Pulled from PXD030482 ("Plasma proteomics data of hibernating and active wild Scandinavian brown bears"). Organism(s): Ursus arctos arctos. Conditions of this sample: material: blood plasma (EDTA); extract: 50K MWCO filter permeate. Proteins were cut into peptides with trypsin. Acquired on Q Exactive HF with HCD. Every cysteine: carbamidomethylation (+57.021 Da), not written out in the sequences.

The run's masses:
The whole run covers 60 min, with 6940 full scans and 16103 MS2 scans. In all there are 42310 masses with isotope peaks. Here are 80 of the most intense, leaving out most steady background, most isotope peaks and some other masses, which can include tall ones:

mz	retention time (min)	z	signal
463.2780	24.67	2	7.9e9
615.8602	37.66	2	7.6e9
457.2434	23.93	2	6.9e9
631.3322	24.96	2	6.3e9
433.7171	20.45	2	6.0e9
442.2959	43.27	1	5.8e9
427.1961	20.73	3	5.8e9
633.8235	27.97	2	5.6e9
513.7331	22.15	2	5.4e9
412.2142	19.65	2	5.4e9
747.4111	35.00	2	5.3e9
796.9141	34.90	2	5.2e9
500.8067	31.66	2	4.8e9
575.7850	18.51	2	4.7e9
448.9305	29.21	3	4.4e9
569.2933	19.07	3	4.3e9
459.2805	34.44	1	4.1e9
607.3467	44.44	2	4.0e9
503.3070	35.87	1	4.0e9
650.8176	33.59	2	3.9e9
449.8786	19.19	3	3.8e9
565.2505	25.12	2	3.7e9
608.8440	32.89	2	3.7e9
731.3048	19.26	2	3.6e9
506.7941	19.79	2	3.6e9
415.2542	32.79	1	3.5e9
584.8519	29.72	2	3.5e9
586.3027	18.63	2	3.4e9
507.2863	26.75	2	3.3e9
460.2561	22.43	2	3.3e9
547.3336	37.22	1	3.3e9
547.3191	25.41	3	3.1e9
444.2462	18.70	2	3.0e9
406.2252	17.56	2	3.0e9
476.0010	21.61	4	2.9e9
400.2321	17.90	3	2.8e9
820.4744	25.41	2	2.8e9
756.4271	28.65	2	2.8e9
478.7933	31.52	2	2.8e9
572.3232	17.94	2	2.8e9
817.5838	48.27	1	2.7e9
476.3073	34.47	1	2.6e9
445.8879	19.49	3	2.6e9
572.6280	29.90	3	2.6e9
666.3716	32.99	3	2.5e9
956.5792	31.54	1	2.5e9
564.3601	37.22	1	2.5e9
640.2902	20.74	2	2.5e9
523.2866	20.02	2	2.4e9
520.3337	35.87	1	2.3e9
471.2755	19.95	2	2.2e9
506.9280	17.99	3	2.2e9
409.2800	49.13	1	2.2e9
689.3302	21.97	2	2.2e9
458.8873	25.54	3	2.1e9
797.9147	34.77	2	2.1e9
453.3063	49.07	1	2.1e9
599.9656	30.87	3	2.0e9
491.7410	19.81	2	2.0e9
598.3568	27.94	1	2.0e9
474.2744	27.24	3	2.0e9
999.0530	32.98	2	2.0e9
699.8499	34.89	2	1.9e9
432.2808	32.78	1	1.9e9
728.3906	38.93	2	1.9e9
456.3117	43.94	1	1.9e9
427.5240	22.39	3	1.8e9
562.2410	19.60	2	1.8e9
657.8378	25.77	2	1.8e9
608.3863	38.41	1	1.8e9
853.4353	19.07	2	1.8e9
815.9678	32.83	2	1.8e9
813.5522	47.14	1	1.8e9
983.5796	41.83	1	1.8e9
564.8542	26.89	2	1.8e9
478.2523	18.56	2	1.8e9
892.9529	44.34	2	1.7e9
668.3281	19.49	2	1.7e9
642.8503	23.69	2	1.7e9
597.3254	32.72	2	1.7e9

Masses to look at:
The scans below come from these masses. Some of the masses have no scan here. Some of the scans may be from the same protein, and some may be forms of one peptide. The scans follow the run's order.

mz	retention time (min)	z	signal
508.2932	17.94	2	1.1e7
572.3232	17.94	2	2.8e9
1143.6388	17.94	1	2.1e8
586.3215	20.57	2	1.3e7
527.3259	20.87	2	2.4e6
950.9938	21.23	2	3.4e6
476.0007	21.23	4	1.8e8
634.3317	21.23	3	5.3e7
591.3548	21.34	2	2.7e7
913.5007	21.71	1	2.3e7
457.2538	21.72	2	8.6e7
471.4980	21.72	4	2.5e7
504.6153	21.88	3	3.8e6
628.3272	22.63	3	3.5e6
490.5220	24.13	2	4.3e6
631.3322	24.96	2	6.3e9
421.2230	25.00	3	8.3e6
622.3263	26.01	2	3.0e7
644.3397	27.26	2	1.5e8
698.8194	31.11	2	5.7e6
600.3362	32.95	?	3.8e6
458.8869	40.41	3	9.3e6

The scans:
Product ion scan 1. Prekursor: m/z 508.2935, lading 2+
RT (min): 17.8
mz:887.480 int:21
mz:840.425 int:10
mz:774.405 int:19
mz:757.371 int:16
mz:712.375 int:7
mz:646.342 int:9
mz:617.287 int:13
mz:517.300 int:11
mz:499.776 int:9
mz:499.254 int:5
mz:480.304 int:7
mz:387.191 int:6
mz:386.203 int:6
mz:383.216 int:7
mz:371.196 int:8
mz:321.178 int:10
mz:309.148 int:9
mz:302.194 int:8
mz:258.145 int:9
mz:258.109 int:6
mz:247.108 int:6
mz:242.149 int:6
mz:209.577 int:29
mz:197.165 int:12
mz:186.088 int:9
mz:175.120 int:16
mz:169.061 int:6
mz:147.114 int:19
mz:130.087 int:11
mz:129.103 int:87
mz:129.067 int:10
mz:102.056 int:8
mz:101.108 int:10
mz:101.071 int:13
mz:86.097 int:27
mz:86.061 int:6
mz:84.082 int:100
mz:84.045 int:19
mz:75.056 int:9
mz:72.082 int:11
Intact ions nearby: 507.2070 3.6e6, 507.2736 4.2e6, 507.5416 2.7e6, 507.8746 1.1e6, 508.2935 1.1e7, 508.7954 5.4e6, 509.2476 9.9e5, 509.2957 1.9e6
Interpreted peaks:
84.05 → immonium E-H2O
84.08 → immonium K-NH3
86.10 → immonium L/I
101.07 → immonium Q
101.11 → a(1)
102.06 → immonium E
129.10 → y(1)-H2O
130.09 → y(1)-NH3
147.11 → y(1)
258.15 → y(2)-H2O
371.20 → int. LQE
386.20 → y(3)-H2O
387.19 → y(3)-NH3
499.25 → int. QELQ
499.78 → precursor-NH3^2
517.30 → y(4)
646.34 → y(5)
757.37 → y(6)-NH3
774.41 → y(6)
887.48 → y(7)
Match: KLQELQEK
ID confidence: 0.95
Also possible: none found
Protein: Apolipoprotein A-I (APOA1, A0A452S0P0, Ursus americanus)

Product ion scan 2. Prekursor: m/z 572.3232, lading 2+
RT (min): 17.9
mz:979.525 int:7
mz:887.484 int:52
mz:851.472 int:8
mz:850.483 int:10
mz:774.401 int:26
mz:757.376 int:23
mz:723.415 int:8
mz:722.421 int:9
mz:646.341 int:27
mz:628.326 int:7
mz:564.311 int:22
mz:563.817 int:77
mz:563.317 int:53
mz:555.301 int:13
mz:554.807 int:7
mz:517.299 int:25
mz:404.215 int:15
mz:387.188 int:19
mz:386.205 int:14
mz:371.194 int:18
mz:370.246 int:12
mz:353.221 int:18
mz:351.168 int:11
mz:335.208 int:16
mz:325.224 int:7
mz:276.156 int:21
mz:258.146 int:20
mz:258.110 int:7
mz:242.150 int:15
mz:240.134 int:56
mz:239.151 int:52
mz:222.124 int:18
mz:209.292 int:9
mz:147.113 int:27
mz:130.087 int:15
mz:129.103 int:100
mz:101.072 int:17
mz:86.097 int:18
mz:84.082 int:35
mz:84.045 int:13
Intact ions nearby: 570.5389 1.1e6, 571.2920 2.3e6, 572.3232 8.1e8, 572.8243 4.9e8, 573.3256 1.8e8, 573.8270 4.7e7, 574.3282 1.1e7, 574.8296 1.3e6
Compared with scan 1, this peptide measures about 128.06 Da heavier. The two peak together, so the shorter may have broken off the longer in the ion source. Shared peaks include scan 1's y(1), y(4), y(5), y(6) and y(7).
Interpreted peaks:
84.05 → immonium E-H2O
84.08 → immonium K-NH3
86.10 → immonium L/I
101.07 → a(1)
129.10 → y(1)-H2O
130.09 → y(1)-NH3
147.11 → y(1)
239.15 → b(2)-H2O
240.13 → b(2)-NH3
242.15 → int. LQ
258.11 → int. QE
258.15 → y(2)-H2O
276.16 → y(2)
353.22 → b(3)-NH3
370.25 → b(3)
371.19 → int. LQE
386.21 → y(3)-H2O
387.19 → y(3)-NH3
404.22 → y(3)
517.30 → y(4)
563.32 → precursor-H2O^2
628.33 → y(5)-H2O
646.34 → y(5)
722.42 → b(6)-H2O
757.38 → y(6)-NH3
774.40 → y(6)
850.48 → b(7)-H2O
887.48 → y(7)
979.53 → b(8)-H2O
Match: QKLQELQEK
ID confidence: 0.99
Also possible: none found
Protein: Apolipoprotein A-I (APOA1, A0A452S0P0, Ursus americanus)

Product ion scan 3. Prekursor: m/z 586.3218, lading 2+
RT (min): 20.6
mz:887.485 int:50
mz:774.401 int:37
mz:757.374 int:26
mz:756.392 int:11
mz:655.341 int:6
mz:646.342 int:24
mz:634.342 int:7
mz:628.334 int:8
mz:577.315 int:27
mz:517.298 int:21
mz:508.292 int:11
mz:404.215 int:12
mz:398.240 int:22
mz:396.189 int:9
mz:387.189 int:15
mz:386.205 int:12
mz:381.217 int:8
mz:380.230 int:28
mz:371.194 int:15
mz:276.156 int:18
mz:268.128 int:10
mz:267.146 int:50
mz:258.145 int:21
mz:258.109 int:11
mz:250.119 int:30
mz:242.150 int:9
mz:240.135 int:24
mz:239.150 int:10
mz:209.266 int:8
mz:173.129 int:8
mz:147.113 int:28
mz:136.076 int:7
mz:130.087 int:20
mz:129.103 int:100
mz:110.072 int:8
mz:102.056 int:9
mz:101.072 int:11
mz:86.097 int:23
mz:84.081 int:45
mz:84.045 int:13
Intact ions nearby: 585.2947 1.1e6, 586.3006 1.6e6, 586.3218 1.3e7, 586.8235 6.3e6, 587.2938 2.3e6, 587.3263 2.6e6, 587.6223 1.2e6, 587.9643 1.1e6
Against scan 2, the neutral mass is about 28.00 Da heavier. The peaks in common include that scan's y(1), y(2), y(3), y(4), y(5), y(6) and y(7). Moved by the same mass: that scan's b(3) to 398.24.
Interpreted peaks:
84.05 → immonium E-H2O
84.08 → immonium K-NH3
86.10 → immonium L/I
101.07 → immonium Q
102.06 → immonium E
129.10 → y(1)-H2O
130.09 → y(1)-NH3
147.11 → y(1)
242.15 → int. LQ
258.11 → int. QE
258.15 → y(2)-H2O
267.15 → b(2)-H2O
268.13 → b(2)-NH3
276.16 → y(2)
371.19 → int. LQE
380.23 → b(3)-H2O
381.22 → b(3)-NH3
386.21 → y(3)-H2O
387.19 → y(3)-NH3
398.24 → b(3)
404.22 → y(3)
508.29 → y(8)^2
517.30 → y(4)
577.32 → precursor-H2O^2
628.33 → y(5)-H2O
646.34 → y(5)
655.34 → b(5)
756.39 → y(6)-H2O
757.37 → y(6)-NH3
774.40 → y(6)
887.49 → y(7)
Match: (+27.99)-QKLQELQEK
ID confidence: 0.85
Also possible: none found
Protein: Apolipoprotein A-I (APOA1, A0A452S0P0, Ursus americanus)

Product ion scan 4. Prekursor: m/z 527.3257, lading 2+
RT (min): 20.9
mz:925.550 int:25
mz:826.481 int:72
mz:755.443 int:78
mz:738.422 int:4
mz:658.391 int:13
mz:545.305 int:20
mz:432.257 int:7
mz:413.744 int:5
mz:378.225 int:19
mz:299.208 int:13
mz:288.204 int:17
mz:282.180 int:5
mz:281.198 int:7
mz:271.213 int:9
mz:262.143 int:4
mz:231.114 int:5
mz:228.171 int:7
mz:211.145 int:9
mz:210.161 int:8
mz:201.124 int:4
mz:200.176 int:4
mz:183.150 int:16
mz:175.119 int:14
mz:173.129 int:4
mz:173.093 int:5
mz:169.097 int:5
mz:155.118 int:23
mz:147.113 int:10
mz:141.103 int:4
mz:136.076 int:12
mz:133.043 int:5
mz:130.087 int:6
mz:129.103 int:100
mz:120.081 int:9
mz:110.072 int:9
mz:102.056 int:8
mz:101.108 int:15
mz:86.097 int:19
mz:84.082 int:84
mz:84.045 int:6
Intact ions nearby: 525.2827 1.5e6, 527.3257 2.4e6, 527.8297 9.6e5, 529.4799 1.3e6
Interpreted peaks:
84.05 → immonium E-H2O
84.08 → immonium K-NH3
86.10 → immonium L/I
101.11 → a(1)
102.06 → immonium E
141.10 → int. AP-CO
169.10 → int. AP
175.12 → y(1)
200.18 → a(2)
210.16 → b(2)-H2O
211.15 → b(2)-NH3
228.17 → b(2)
271.21 → a(3)
281.20 → b(3)-H2O
282.18 → b(3)-NH3
288.20 → y(2)
299.21 → b(3)
378.23 → y(7)^2
413.74 → y(8)^2
545.31 → y(5)
658.39 → y(6)
738.42 → y(7)-NH3
755.44 → y(7)
826.48 → y(8)
925.55 → y(9)
Match: KVAPLGAELR
ID confidence: 0.99
Also possible: none found
Protein: Apolipoprotein A-I (APOA1, A0A452S0P0, Ursus americanus)

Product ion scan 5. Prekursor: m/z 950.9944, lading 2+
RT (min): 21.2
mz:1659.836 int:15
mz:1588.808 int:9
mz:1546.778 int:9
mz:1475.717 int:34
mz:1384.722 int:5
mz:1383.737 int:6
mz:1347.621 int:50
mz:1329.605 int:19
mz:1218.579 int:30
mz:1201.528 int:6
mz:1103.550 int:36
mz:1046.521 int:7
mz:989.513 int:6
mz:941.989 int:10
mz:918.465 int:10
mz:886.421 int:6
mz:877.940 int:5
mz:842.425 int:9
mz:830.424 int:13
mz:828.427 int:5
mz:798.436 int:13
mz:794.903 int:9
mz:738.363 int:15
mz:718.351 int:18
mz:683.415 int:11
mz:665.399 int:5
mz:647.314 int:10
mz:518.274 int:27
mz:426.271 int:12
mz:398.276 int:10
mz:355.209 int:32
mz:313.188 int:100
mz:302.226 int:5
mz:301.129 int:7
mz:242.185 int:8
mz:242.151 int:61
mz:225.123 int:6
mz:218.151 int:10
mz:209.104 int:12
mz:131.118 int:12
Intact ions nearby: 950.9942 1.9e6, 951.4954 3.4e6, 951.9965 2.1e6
Interpreted peaks:
209.10 → int. HA
218.15 → y(2)
225.12 → b(2)-NH3
242.15 → b(2)
242.19 → int. LK
301.13 → int. YH
313.19 → b(3)
355.21 → y(3)
398.28 → a(4)
426.27 → b(4)
518.27 → y(4)
647.31 → y(5)
665.40 → b(6)-H2O
683.42 → b(6)
718.35 → y(6)
738.36 → y(14)^2
794.90 → y(15)^2
798.44 → b(7)
830.42 → y(16)^2
842.43 → b(16)^2
877.94 → b(17)^2
918.47 → y(8)
941.99 → precursor-H2O^2
989.51 → y(9)
1046.52 → y(10)
1103.55 → y(11)
1218.58 → y(12)
1329.61 → y(13)-H2O
1347.62 → y(13)
1475.72 → y(14)
1546.78 → b(15)
1588.81 → y(15)
1659.84 → y(16)
Match: LQALKEDGGASLAEYHAK
ID confidence: 0.99
Also possible: none found
Protein: Apolipoprotein A-I (APOA1, A0A452S0P0, Ursus americanus)

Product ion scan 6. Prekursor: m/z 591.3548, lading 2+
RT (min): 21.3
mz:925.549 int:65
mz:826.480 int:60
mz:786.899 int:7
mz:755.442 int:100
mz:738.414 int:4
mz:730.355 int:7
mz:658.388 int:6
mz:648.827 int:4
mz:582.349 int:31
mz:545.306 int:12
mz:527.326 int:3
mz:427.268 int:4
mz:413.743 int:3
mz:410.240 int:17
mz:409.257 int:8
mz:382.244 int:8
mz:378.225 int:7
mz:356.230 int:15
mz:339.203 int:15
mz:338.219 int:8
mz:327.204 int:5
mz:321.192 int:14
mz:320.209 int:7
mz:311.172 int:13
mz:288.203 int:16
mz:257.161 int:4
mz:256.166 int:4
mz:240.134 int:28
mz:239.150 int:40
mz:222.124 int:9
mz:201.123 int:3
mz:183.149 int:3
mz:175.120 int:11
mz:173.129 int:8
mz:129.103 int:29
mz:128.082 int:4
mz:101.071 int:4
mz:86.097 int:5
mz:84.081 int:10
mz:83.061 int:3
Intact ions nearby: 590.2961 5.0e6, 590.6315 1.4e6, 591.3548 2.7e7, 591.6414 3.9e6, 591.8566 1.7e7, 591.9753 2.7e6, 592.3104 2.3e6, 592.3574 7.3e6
Compared with scan 4, the neutral mass is about 128.06 Da heavier. The peaks in common include that scan's y(2), y(5), y(6), y(7), y(7)^2, y(8), y(8)^2 and y(9). Shifted by that mass: scan 4's b(2) to 356.23 (b(3) here), b(3) to 427.27 (b(4) here).
Interpreted peaks:
84.08 → immonium K-NH3
86.10 → immonium L/I
101.07 → a(1)
175.12 → y(1)
239.15 → b(2)-H2O
240.13 → b(2)-NH3
257.16 → b(2)
288.20 → y(2)
338.22 → b(3)-H2O
339.20 → b(3)-NH3
356.23 → b(3)
378.23 → y(7)^2
409.26 → b(4)-H2O
410.24 → b(4)-NH3
413.74 → y(8)^2
427.27 → b(4)
527.33 → y(10)^2
545.31 → y(5)
582.35 → precursor-H2O^2
658.39 → y(6)
738.41 → y(7)-NH3
755.44 → y(7)
826.48 → y(8)
925.55 → y(9)
Match: QKVAPLGAELR
ID confidence: 0.99
Also possible: none found
Protein: Apolipoprotein A-I (APOA1, A0A452S0P0, Ursus americanus)

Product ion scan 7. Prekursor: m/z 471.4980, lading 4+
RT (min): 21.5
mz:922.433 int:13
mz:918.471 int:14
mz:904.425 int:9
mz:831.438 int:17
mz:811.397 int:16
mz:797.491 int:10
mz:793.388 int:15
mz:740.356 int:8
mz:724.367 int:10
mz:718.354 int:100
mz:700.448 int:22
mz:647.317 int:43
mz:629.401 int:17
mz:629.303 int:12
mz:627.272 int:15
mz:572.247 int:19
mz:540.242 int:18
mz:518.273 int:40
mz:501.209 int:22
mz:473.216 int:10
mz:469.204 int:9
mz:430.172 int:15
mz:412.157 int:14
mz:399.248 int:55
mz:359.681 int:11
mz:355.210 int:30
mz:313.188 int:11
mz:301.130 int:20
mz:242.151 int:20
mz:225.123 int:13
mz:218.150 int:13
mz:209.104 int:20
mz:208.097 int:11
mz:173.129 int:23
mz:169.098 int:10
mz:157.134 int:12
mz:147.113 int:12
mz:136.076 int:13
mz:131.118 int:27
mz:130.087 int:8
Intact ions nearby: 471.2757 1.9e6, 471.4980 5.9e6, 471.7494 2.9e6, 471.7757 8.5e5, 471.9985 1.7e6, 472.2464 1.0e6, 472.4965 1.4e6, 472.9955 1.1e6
Compared with scan 5, the neutral mass is about 18.01 Da lighter. Shared peaks include scan 5's b(2), b(3), y(2), y(3), y(4), y(5), y(6) and y(8).
Interpreted peaks:
130.09 → y(1)-NH3
136.08 → immonium Y
147.11 → y(1)
209.10 → int. HA
218.15 → y(2)
225.12 → b(2)-NH3
242.15 → b(2)
301.13 → int. YH
313.19 → b(3)
355.21 → y(3)
359.68 → y(6)^2
430.17 → int. EYH
501.21 → int. AEYH
518.27 → y(4)
629.30 → y(5)-H2O
647.32 → y(5)
718.35 → y(6)
831.44 → y(7)
918.47 → y(8)
Match: LQALKED(-18.01)GGASLAEYHAK
ID confidence: 0.65
Also possible: LQALKE(-18.01)DGGASLAEYHAK (0.20)
The fragments leave the site open.
Protein: Apolipoprotein A-I (APOA1, A0A452S0P0, Ursus americanus)

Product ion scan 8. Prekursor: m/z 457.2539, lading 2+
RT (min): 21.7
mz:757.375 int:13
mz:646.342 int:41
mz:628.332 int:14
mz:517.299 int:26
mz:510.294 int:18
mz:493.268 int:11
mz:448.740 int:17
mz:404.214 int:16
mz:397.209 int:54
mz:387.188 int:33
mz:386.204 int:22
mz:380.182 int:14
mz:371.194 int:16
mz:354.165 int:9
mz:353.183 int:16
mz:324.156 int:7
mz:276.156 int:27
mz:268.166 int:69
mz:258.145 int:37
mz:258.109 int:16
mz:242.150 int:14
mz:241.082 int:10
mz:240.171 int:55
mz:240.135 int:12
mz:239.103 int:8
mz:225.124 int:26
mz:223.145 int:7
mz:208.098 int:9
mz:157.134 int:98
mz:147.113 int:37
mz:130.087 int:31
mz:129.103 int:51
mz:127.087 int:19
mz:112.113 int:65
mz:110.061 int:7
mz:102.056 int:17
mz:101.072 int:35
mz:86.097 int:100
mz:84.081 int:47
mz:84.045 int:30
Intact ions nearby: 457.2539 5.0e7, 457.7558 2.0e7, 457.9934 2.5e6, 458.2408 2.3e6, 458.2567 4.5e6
Compared with scan 1, the neutral mass is about 102.08 Da lighter. Recurring here: scan 1's y(1), y(4) and y(5).
Interpreted peaks:
84.05 → immonium E-H2O
84.08 → immonium K-NH3
86.10 → immonium L/I
101.07 → immonium Q
102.06 → immonium E
112.11 → a(1)
129.10 → y(1)-H2O
130.09 → y(1)-NH3
147.11 → y(1)
240.17 → a(2)
242.15 → int. LQ
258.11 → int. QE
258.15 → y(2)-H2O
268.17 → b(2)
276.16 → y(2)
353.18 → int. QEL-H2O
371.19 → int. QEL
380.18 → b(3)-NH3
386.20 → y(3)-H2O
387.19 → y(3)-NH3
397.21 → b(3)
404.21 → y(3)
448.74 → precursor-NH3^2
493.27 → b(4)-NH3
510.29 → b(4)
517.30 → y(4)
628.33 → y(5)-H2O
646.34 → y(5)
757.38 → y(6)-NH3
Match: (+26.02)-LQELQEK
ID confidence: 0.85
Also possible: none found
Protein: Apolipoprotein A-I (APOA1, A0A452S0P0, Ursus americanus)

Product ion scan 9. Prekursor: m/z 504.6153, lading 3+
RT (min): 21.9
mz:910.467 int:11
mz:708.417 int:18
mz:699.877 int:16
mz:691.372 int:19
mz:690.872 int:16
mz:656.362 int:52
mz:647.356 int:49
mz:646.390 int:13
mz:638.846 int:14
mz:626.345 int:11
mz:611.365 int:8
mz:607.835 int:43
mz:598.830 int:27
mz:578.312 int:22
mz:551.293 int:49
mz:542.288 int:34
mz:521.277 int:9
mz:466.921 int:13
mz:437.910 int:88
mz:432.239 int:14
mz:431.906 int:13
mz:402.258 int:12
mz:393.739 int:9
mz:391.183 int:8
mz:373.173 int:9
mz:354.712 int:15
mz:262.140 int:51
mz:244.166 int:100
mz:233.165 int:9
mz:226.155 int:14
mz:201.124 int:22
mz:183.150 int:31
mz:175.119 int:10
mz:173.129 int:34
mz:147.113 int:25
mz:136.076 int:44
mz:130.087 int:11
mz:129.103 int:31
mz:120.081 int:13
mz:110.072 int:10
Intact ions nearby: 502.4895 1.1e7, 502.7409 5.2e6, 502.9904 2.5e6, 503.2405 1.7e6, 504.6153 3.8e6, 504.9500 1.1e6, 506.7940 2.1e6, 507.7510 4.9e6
Interpreted peaks:
173.13 → a(2)
175.12 → y(1)
201.12 → b(2)
393.74 → y(6)^2
402.26 → y(3)
437.91 → y(11)^3
466.92 → y(12)^3
542.29 → y(9)-H2O^2
551.29 → y(9)^2
598.83 → y(10)-H2O^2
607.84 → y(10)^2
647.36 → y(11)-H2O^2
656.36 → y(11)^2
690.87 → y(12)-H2O^2
691.37 → y(12)-H2O^2 M+1
699.88 → y(12)^2
Match: LSPLGEELRDRAR
ID confidence: 0.99
Also possible: none found
Protein: Apolipoprotein A-I (APOA1, A0A452S0P0, Ursus americanus)

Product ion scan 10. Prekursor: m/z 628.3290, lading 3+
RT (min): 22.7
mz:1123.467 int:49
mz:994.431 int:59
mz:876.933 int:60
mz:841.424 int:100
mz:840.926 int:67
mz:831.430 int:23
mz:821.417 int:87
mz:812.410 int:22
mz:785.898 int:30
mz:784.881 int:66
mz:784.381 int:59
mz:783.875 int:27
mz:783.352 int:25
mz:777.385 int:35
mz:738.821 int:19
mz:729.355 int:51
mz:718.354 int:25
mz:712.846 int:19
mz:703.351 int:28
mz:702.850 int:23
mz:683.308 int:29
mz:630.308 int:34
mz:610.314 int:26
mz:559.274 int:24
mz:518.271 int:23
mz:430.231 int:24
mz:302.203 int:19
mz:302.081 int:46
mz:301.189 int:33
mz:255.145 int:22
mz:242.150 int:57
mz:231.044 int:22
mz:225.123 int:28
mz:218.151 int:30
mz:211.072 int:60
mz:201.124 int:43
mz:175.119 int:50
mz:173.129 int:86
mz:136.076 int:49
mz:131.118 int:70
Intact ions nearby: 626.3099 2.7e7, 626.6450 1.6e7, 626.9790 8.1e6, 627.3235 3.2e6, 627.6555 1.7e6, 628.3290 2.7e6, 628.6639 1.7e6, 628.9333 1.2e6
Interpreted peaks:
136.08 → immonium Y
201.12 → y(2)-NH3
218.15 → y(2)
225.12 → b(2)-NH3
242.15 → b(2)
518.27 → y(4)
718.35 → y(6)
729.36 → y(14)^2
777.39 → y(15)-NH3^2
785.90 → y(15)^2
812.41 → y(16)-H2O^2
821.42 → y(16)^2
831.43 → y(7)
876.93 → y(17)-NH3^2
Match: LQALKED(-18.01)GGASLAEYHAK
ID confidence: 0.15
Also possible: LQALKEDGGAS(-18.01)LAEYHAK (0.15); LQALKE(-18.01)DGGASLAEYHAK (0.05)
The fragments leave the site open.
Protein: Apolipoprotein A-I (APOA1, A0A452S0P0, Ursus americanus), if the peptide is right

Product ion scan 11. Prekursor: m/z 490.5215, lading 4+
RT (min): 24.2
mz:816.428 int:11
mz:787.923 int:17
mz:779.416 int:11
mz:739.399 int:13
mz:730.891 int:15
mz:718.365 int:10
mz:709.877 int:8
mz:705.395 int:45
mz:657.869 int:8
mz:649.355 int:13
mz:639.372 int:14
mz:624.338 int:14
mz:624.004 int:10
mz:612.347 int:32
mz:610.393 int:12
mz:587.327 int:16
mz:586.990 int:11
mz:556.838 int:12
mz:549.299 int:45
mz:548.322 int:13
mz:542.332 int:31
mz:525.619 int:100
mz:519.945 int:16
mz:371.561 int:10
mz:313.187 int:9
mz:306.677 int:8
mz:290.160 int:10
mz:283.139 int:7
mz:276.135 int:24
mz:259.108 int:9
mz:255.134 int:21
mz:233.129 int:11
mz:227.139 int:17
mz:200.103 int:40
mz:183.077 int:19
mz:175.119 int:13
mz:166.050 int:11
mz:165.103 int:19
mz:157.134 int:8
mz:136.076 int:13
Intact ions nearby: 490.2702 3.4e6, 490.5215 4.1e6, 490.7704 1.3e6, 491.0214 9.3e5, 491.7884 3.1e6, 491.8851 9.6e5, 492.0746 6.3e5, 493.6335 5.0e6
Interpreted peaks:
136.08 → immonium Y
175.12 → y(1)
183.08 → b(2)-NH3
200.10 → b(2)
313.19 → b(3)
371.56 → y(9)^3
525.62 → y(13)^3
548.32 → y(9)-NH3^2
549.30 → y(14)^3
556.84 → y(9)^2
586.99 → y(15)^3
587.33 → y(15)^3 M+1
649.36 → y(11)-NH3^2
657.87 → y(11)^2
730.89 → y(12)-NH3^2
739.40 → y(12)^2
779.42 → y(13)-NH3^2
787.92 → y(13)^2
Match: AQLAPYSDQLRERLAAR with an M+1 precursor
ID confidence: 0.90
Also possible: none found
Protein: Apolipoprotein A-I (APOA1, A0A452S0P0, Ursus americanus)

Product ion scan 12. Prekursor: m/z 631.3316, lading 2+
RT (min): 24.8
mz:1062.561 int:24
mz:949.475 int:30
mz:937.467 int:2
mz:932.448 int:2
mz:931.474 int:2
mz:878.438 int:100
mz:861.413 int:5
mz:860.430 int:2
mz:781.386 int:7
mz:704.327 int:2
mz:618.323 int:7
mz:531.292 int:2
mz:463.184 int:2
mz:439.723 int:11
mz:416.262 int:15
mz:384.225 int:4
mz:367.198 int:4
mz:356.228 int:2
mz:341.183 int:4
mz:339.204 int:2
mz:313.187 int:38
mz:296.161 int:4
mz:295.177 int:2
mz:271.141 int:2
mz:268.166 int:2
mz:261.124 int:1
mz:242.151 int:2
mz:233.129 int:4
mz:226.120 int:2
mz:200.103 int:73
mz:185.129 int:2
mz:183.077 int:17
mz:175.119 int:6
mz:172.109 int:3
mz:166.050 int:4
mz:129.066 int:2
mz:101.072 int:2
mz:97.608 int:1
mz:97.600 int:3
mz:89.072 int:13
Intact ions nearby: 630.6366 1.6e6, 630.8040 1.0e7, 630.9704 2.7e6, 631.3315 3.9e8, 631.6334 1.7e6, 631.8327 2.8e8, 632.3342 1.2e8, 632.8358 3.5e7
Interpreted peaks:
101.07 → immonium Q
172.11 → a(2)
175.12 → y(1)
183.08 → b(2)-NH3
185.13 → int. LA
200.10 → b(2)
233.13 → int. PY-CO
242.15 → int. QL
261.12 → int. PY
295.18 → b(3)-H2O
296.16 → b(3)-NH3
313.19 → b(3)
356.23 → a(4)
367.20 → b(4)-NH3
384.23 → b(4)
416.26 → y(3)
439.72 → y(7)^2
463.18 → int. PYSD
531.29 → y(4)
618.32 → y(5)
704.33 → int. PYSDQL
781.39 → y(6)
860.43 → y(7)-H2O
861.41 → y(7)-NH3
878.44 → y(7)
931.47 → y(8)-H2O
932.45 → y(8)-NH3
949.48 → y(8)
1062.56 → y(9)
Match: AQLAPYSDQLR
ID confidence: 0.99
Also possible: none found
Protein: Apolipoprotein A-I (APOA1, A0A452S0P0, Ursus americanus)

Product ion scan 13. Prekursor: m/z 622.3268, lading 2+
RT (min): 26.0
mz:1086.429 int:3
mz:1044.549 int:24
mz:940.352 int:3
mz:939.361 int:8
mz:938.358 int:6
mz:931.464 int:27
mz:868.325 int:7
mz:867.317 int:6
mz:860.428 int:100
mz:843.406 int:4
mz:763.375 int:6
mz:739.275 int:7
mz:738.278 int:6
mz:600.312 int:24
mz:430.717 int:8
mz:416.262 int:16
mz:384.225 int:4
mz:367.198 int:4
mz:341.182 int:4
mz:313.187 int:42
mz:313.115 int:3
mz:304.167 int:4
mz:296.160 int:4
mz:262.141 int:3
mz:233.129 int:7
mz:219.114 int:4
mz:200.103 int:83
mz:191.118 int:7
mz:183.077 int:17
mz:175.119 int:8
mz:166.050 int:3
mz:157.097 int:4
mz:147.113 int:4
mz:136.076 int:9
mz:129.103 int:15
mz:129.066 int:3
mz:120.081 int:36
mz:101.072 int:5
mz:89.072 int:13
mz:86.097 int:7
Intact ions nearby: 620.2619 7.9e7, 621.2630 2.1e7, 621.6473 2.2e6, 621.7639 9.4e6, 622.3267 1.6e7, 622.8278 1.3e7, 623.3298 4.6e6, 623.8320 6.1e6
Interpreted peaks:
86.10 → immonium L/I
101.07 → immonium Q
136.08 → immonium Y
175.12 → y(1)
183.08 → b(2)-NH3
200.10 → b(2)
296.16 → b(3)-NH3
313.12 → int. SD(-18.01)Q
313.19 → b(3)
367.20 → b(4)-NH3
384.23 → b(4)
416.26 → y(3)
430.72 → y(7)^2
600.31 → y(5)
763.38 → y(6)
843.41 → y(7)-NH3
860.43 → y(7)
931.46 → y(8)
1044.55 → y(9)
Match: AQLAPYSD(-18.01)QLR
ID confidence: 0.50
Also possible: AQLAPYS(-18.01)DQLR (0.40)
The fragments leave the site open.
Protein: Apolipoprotein A-I (APOA1, A0A452S0P0, Ursus americanus)

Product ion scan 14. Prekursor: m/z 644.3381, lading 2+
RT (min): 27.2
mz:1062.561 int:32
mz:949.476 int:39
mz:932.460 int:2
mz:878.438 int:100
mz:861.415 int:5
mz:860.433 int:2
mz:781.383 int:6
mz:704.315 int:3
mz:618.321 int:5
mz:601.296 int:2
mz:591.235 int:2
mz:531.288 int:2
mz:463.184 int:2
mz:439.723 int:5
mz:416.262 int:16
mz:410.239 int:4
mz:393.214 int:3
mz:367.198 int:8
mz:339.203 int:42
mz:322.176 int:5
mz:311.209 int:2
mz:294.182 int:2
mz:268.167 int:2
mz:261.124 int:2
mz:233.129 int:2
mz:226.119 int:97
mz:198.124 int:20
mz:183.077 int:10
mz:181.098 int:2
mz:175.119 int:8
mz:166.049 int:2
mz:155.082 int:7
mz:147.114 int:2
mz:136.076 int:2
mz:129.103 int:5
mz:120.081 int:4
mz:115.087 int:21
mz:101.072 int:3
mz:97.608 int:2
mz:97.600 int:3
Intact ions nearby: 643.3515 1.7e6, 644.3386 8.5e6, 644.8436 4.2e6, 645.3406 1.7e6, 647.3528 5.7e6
Compared with scan 12, this peptide measures about 26.01 Da heavier. Recurring here: scan 12's y(3), y(4), y(5), y(6), y(7), y(7)^2, y(8) and y(9). Shifted by that mass: that scan's b(2) to 226.12, b(3) to 339.20, b(4) to 410.24.
Interpreted peaks:
101.07 → immonium Q
136.08 → immonium Y
175.12 → y(1)
198.12 → a(2)
226.12 → b(2)
233.13 → int. PY-CO
261.12 → int. PY
311.21 → a(3)
322.18 → b(3)-NH3
339.20 → b(3)
393.21 → b(4)-NH3
410.24 → b(4)
416.26 → y(3)
439.72 → y(7)^2
463.18 → int. PYSD
531.29 → y(4)
601.30 → y(5)-NH3
618.32 → y(5)
781.38 → y(6)
860.43 → y(7)-H2O
861.42 → y(7)-NH3
878.44 → y(7)
949.48 → y(8)
1062.56 → y(9)
Match: (+26.02)-AQLAPYSDQLR
ID confidence: 0.85
Also possible: none found
Protein: Apolipoprotein A-I (APOA1, A0A452S0P0, Ursus americanus)

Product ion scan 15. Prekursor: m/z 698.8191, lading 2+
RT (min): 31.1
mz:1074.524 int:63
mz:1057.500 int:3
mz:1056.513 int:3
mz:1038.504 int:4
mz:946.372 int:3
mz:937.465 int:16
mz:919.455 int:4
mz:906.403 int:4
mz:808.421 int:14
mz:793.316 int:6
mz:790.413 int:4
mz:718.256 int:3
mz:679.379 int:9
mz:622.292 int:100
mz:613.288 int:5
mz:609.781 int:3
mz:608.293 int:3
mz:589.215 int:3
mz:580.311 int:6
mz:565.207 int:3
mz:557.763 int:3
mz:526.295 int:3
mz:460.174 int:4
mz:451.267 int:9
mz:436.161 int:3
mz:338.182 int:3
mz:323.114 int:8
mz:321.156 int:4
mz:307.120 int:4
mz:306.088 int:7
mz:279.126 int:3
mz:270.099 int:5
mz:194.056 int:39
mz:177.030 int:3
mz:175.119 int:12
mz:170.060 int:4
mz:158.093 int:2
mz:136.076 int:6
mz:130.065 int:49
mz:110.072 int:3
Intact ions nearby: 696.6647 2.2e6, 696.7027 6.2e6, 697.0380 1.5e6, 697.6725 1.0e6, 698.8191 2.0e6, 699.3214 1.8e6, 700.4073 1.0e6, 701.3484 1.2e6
Interpreted peaks: nothing assigned
Match: not identified

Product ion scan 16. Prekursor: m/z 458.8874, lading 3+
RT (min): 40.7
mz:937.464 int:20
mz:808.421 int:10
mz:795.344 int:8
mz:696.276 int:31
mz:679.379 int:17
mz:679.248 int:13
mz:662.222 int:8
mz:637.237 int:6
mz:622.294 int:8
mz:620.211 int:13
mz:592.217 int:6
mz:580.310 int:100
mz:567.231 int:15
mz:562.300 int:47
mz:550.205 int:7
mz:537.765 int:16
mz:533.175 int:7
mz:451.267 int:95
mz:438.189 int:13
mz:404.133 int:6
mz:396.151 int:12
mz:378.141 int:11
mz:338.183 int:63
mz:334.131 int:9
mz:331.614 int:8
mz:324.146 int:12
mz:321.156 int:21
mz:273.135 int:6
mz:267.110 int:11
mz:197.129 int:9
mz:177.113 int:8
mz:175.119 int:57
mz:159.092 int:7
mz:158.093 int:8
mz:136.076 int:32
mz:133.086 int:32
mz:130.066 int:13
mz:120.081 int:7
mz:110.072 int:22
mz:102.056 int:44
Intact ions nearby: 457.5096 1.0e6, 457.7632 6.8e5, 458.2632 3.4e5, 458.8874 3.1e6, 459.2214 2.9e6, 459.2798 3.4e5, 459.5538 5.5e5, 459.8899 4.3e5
Interpreted peaks:
102.06 → immonium E
110.07 → immonium H
136.08 → immonium Y
158.09 → y(1)-NH3
159.09 → immonium W
175.12 → y(1)
267.11 → int. HE
273.14 → a(2)
321.16 → y(2)-NH3
324.15 → int. WH
338.18 → y(2)
378.14 → int. HEE-H2O
396.15 → int. HEE
438.19 → b(3)
451.27 → y(3)
537.77 → y(8)^2
550.21 → b(4)-NH3
562.30 → y(4)-H2O
567.23 → b(4)
580.31 → y(4)
622.29 → y(9)-NH3^2
679.25 → b(5)-NH3
679.38 → y(5)
696.28 → b(5)
795.34 → b(6)
808.42 → y(6)
937.46 → y(7)
Match: NWHEEVELYR
ID confidence: 0.99
Also possible: none found
Protein: Apolipoprotein A-I (APOA1, A0A452S0P0, Ursus americanus)

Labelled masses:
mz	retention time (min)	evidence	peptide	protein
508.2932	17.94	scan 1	KLQELQEK	APOA1
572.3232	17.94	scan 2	QKLQELQEK	APOA1
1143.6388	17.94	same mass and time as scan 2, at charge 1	QKLQELQEK	APOA1
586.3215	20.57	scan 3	(+27.99)-QKLQELQEK	APOA1
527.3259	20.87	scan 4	KVAPLGAELR	APOA1
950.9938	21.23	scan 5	LQALKEDGGASLAEYHAK	APOA1
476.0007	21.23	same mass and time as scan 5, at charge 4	LQALKEDGGASLAEYHAK	APOA1
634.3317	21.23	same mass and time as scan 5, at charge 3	LQALKEDGGASLAEYHAK	APOA1
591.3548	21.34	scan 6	QKVAPLGAELR	APOA1
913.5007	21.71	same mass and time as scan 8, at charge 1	(+26.02)-LQELQEK	APOA1
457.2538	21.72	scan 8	(+26.02)-LQELQEK	APOA1
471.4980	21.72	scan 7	LQALKED(-18.01)GGASLAEYHAK (site uncertain)	APOA1
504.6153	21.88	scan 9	LSPLGEELRDRAR	APOA1
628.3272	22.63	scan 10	LQALKED(-18.01)GGASLAEYHAK (only a guess)	APOA1, if the peptide is right
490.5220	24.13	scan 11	AQLAPYSDQLRERLAAR with an M+1 precursor	APOA1
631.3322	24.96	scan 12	AQLAPYSDQLR	APOA1
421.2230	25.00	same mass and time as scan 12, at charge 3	AQLAPYSDQLR	APOA1
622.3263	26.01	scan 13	AQLAPYSD(-18.01)QLR (site uncertain)	APOA1
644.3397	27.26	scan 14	(+26.02)-AQLAPYSDQLR	APOA1
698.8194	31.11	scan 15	unlabelled	-
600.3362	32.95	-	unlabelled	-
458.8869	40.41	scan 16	NWHEEVELYR	APOA1

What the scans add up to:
- Scans 1, 2, 3, 4, 5, 6, 7, 8, 9, 11, 12, 13, 14 and 16: 10 peptides of Apolipoprotein A-I (APOA1, A0A452S0P0, Ursus americanus). These scans cover residues 130-150, 155-176 and 184-218 of its 266 residues. Scan 10 may belong here too.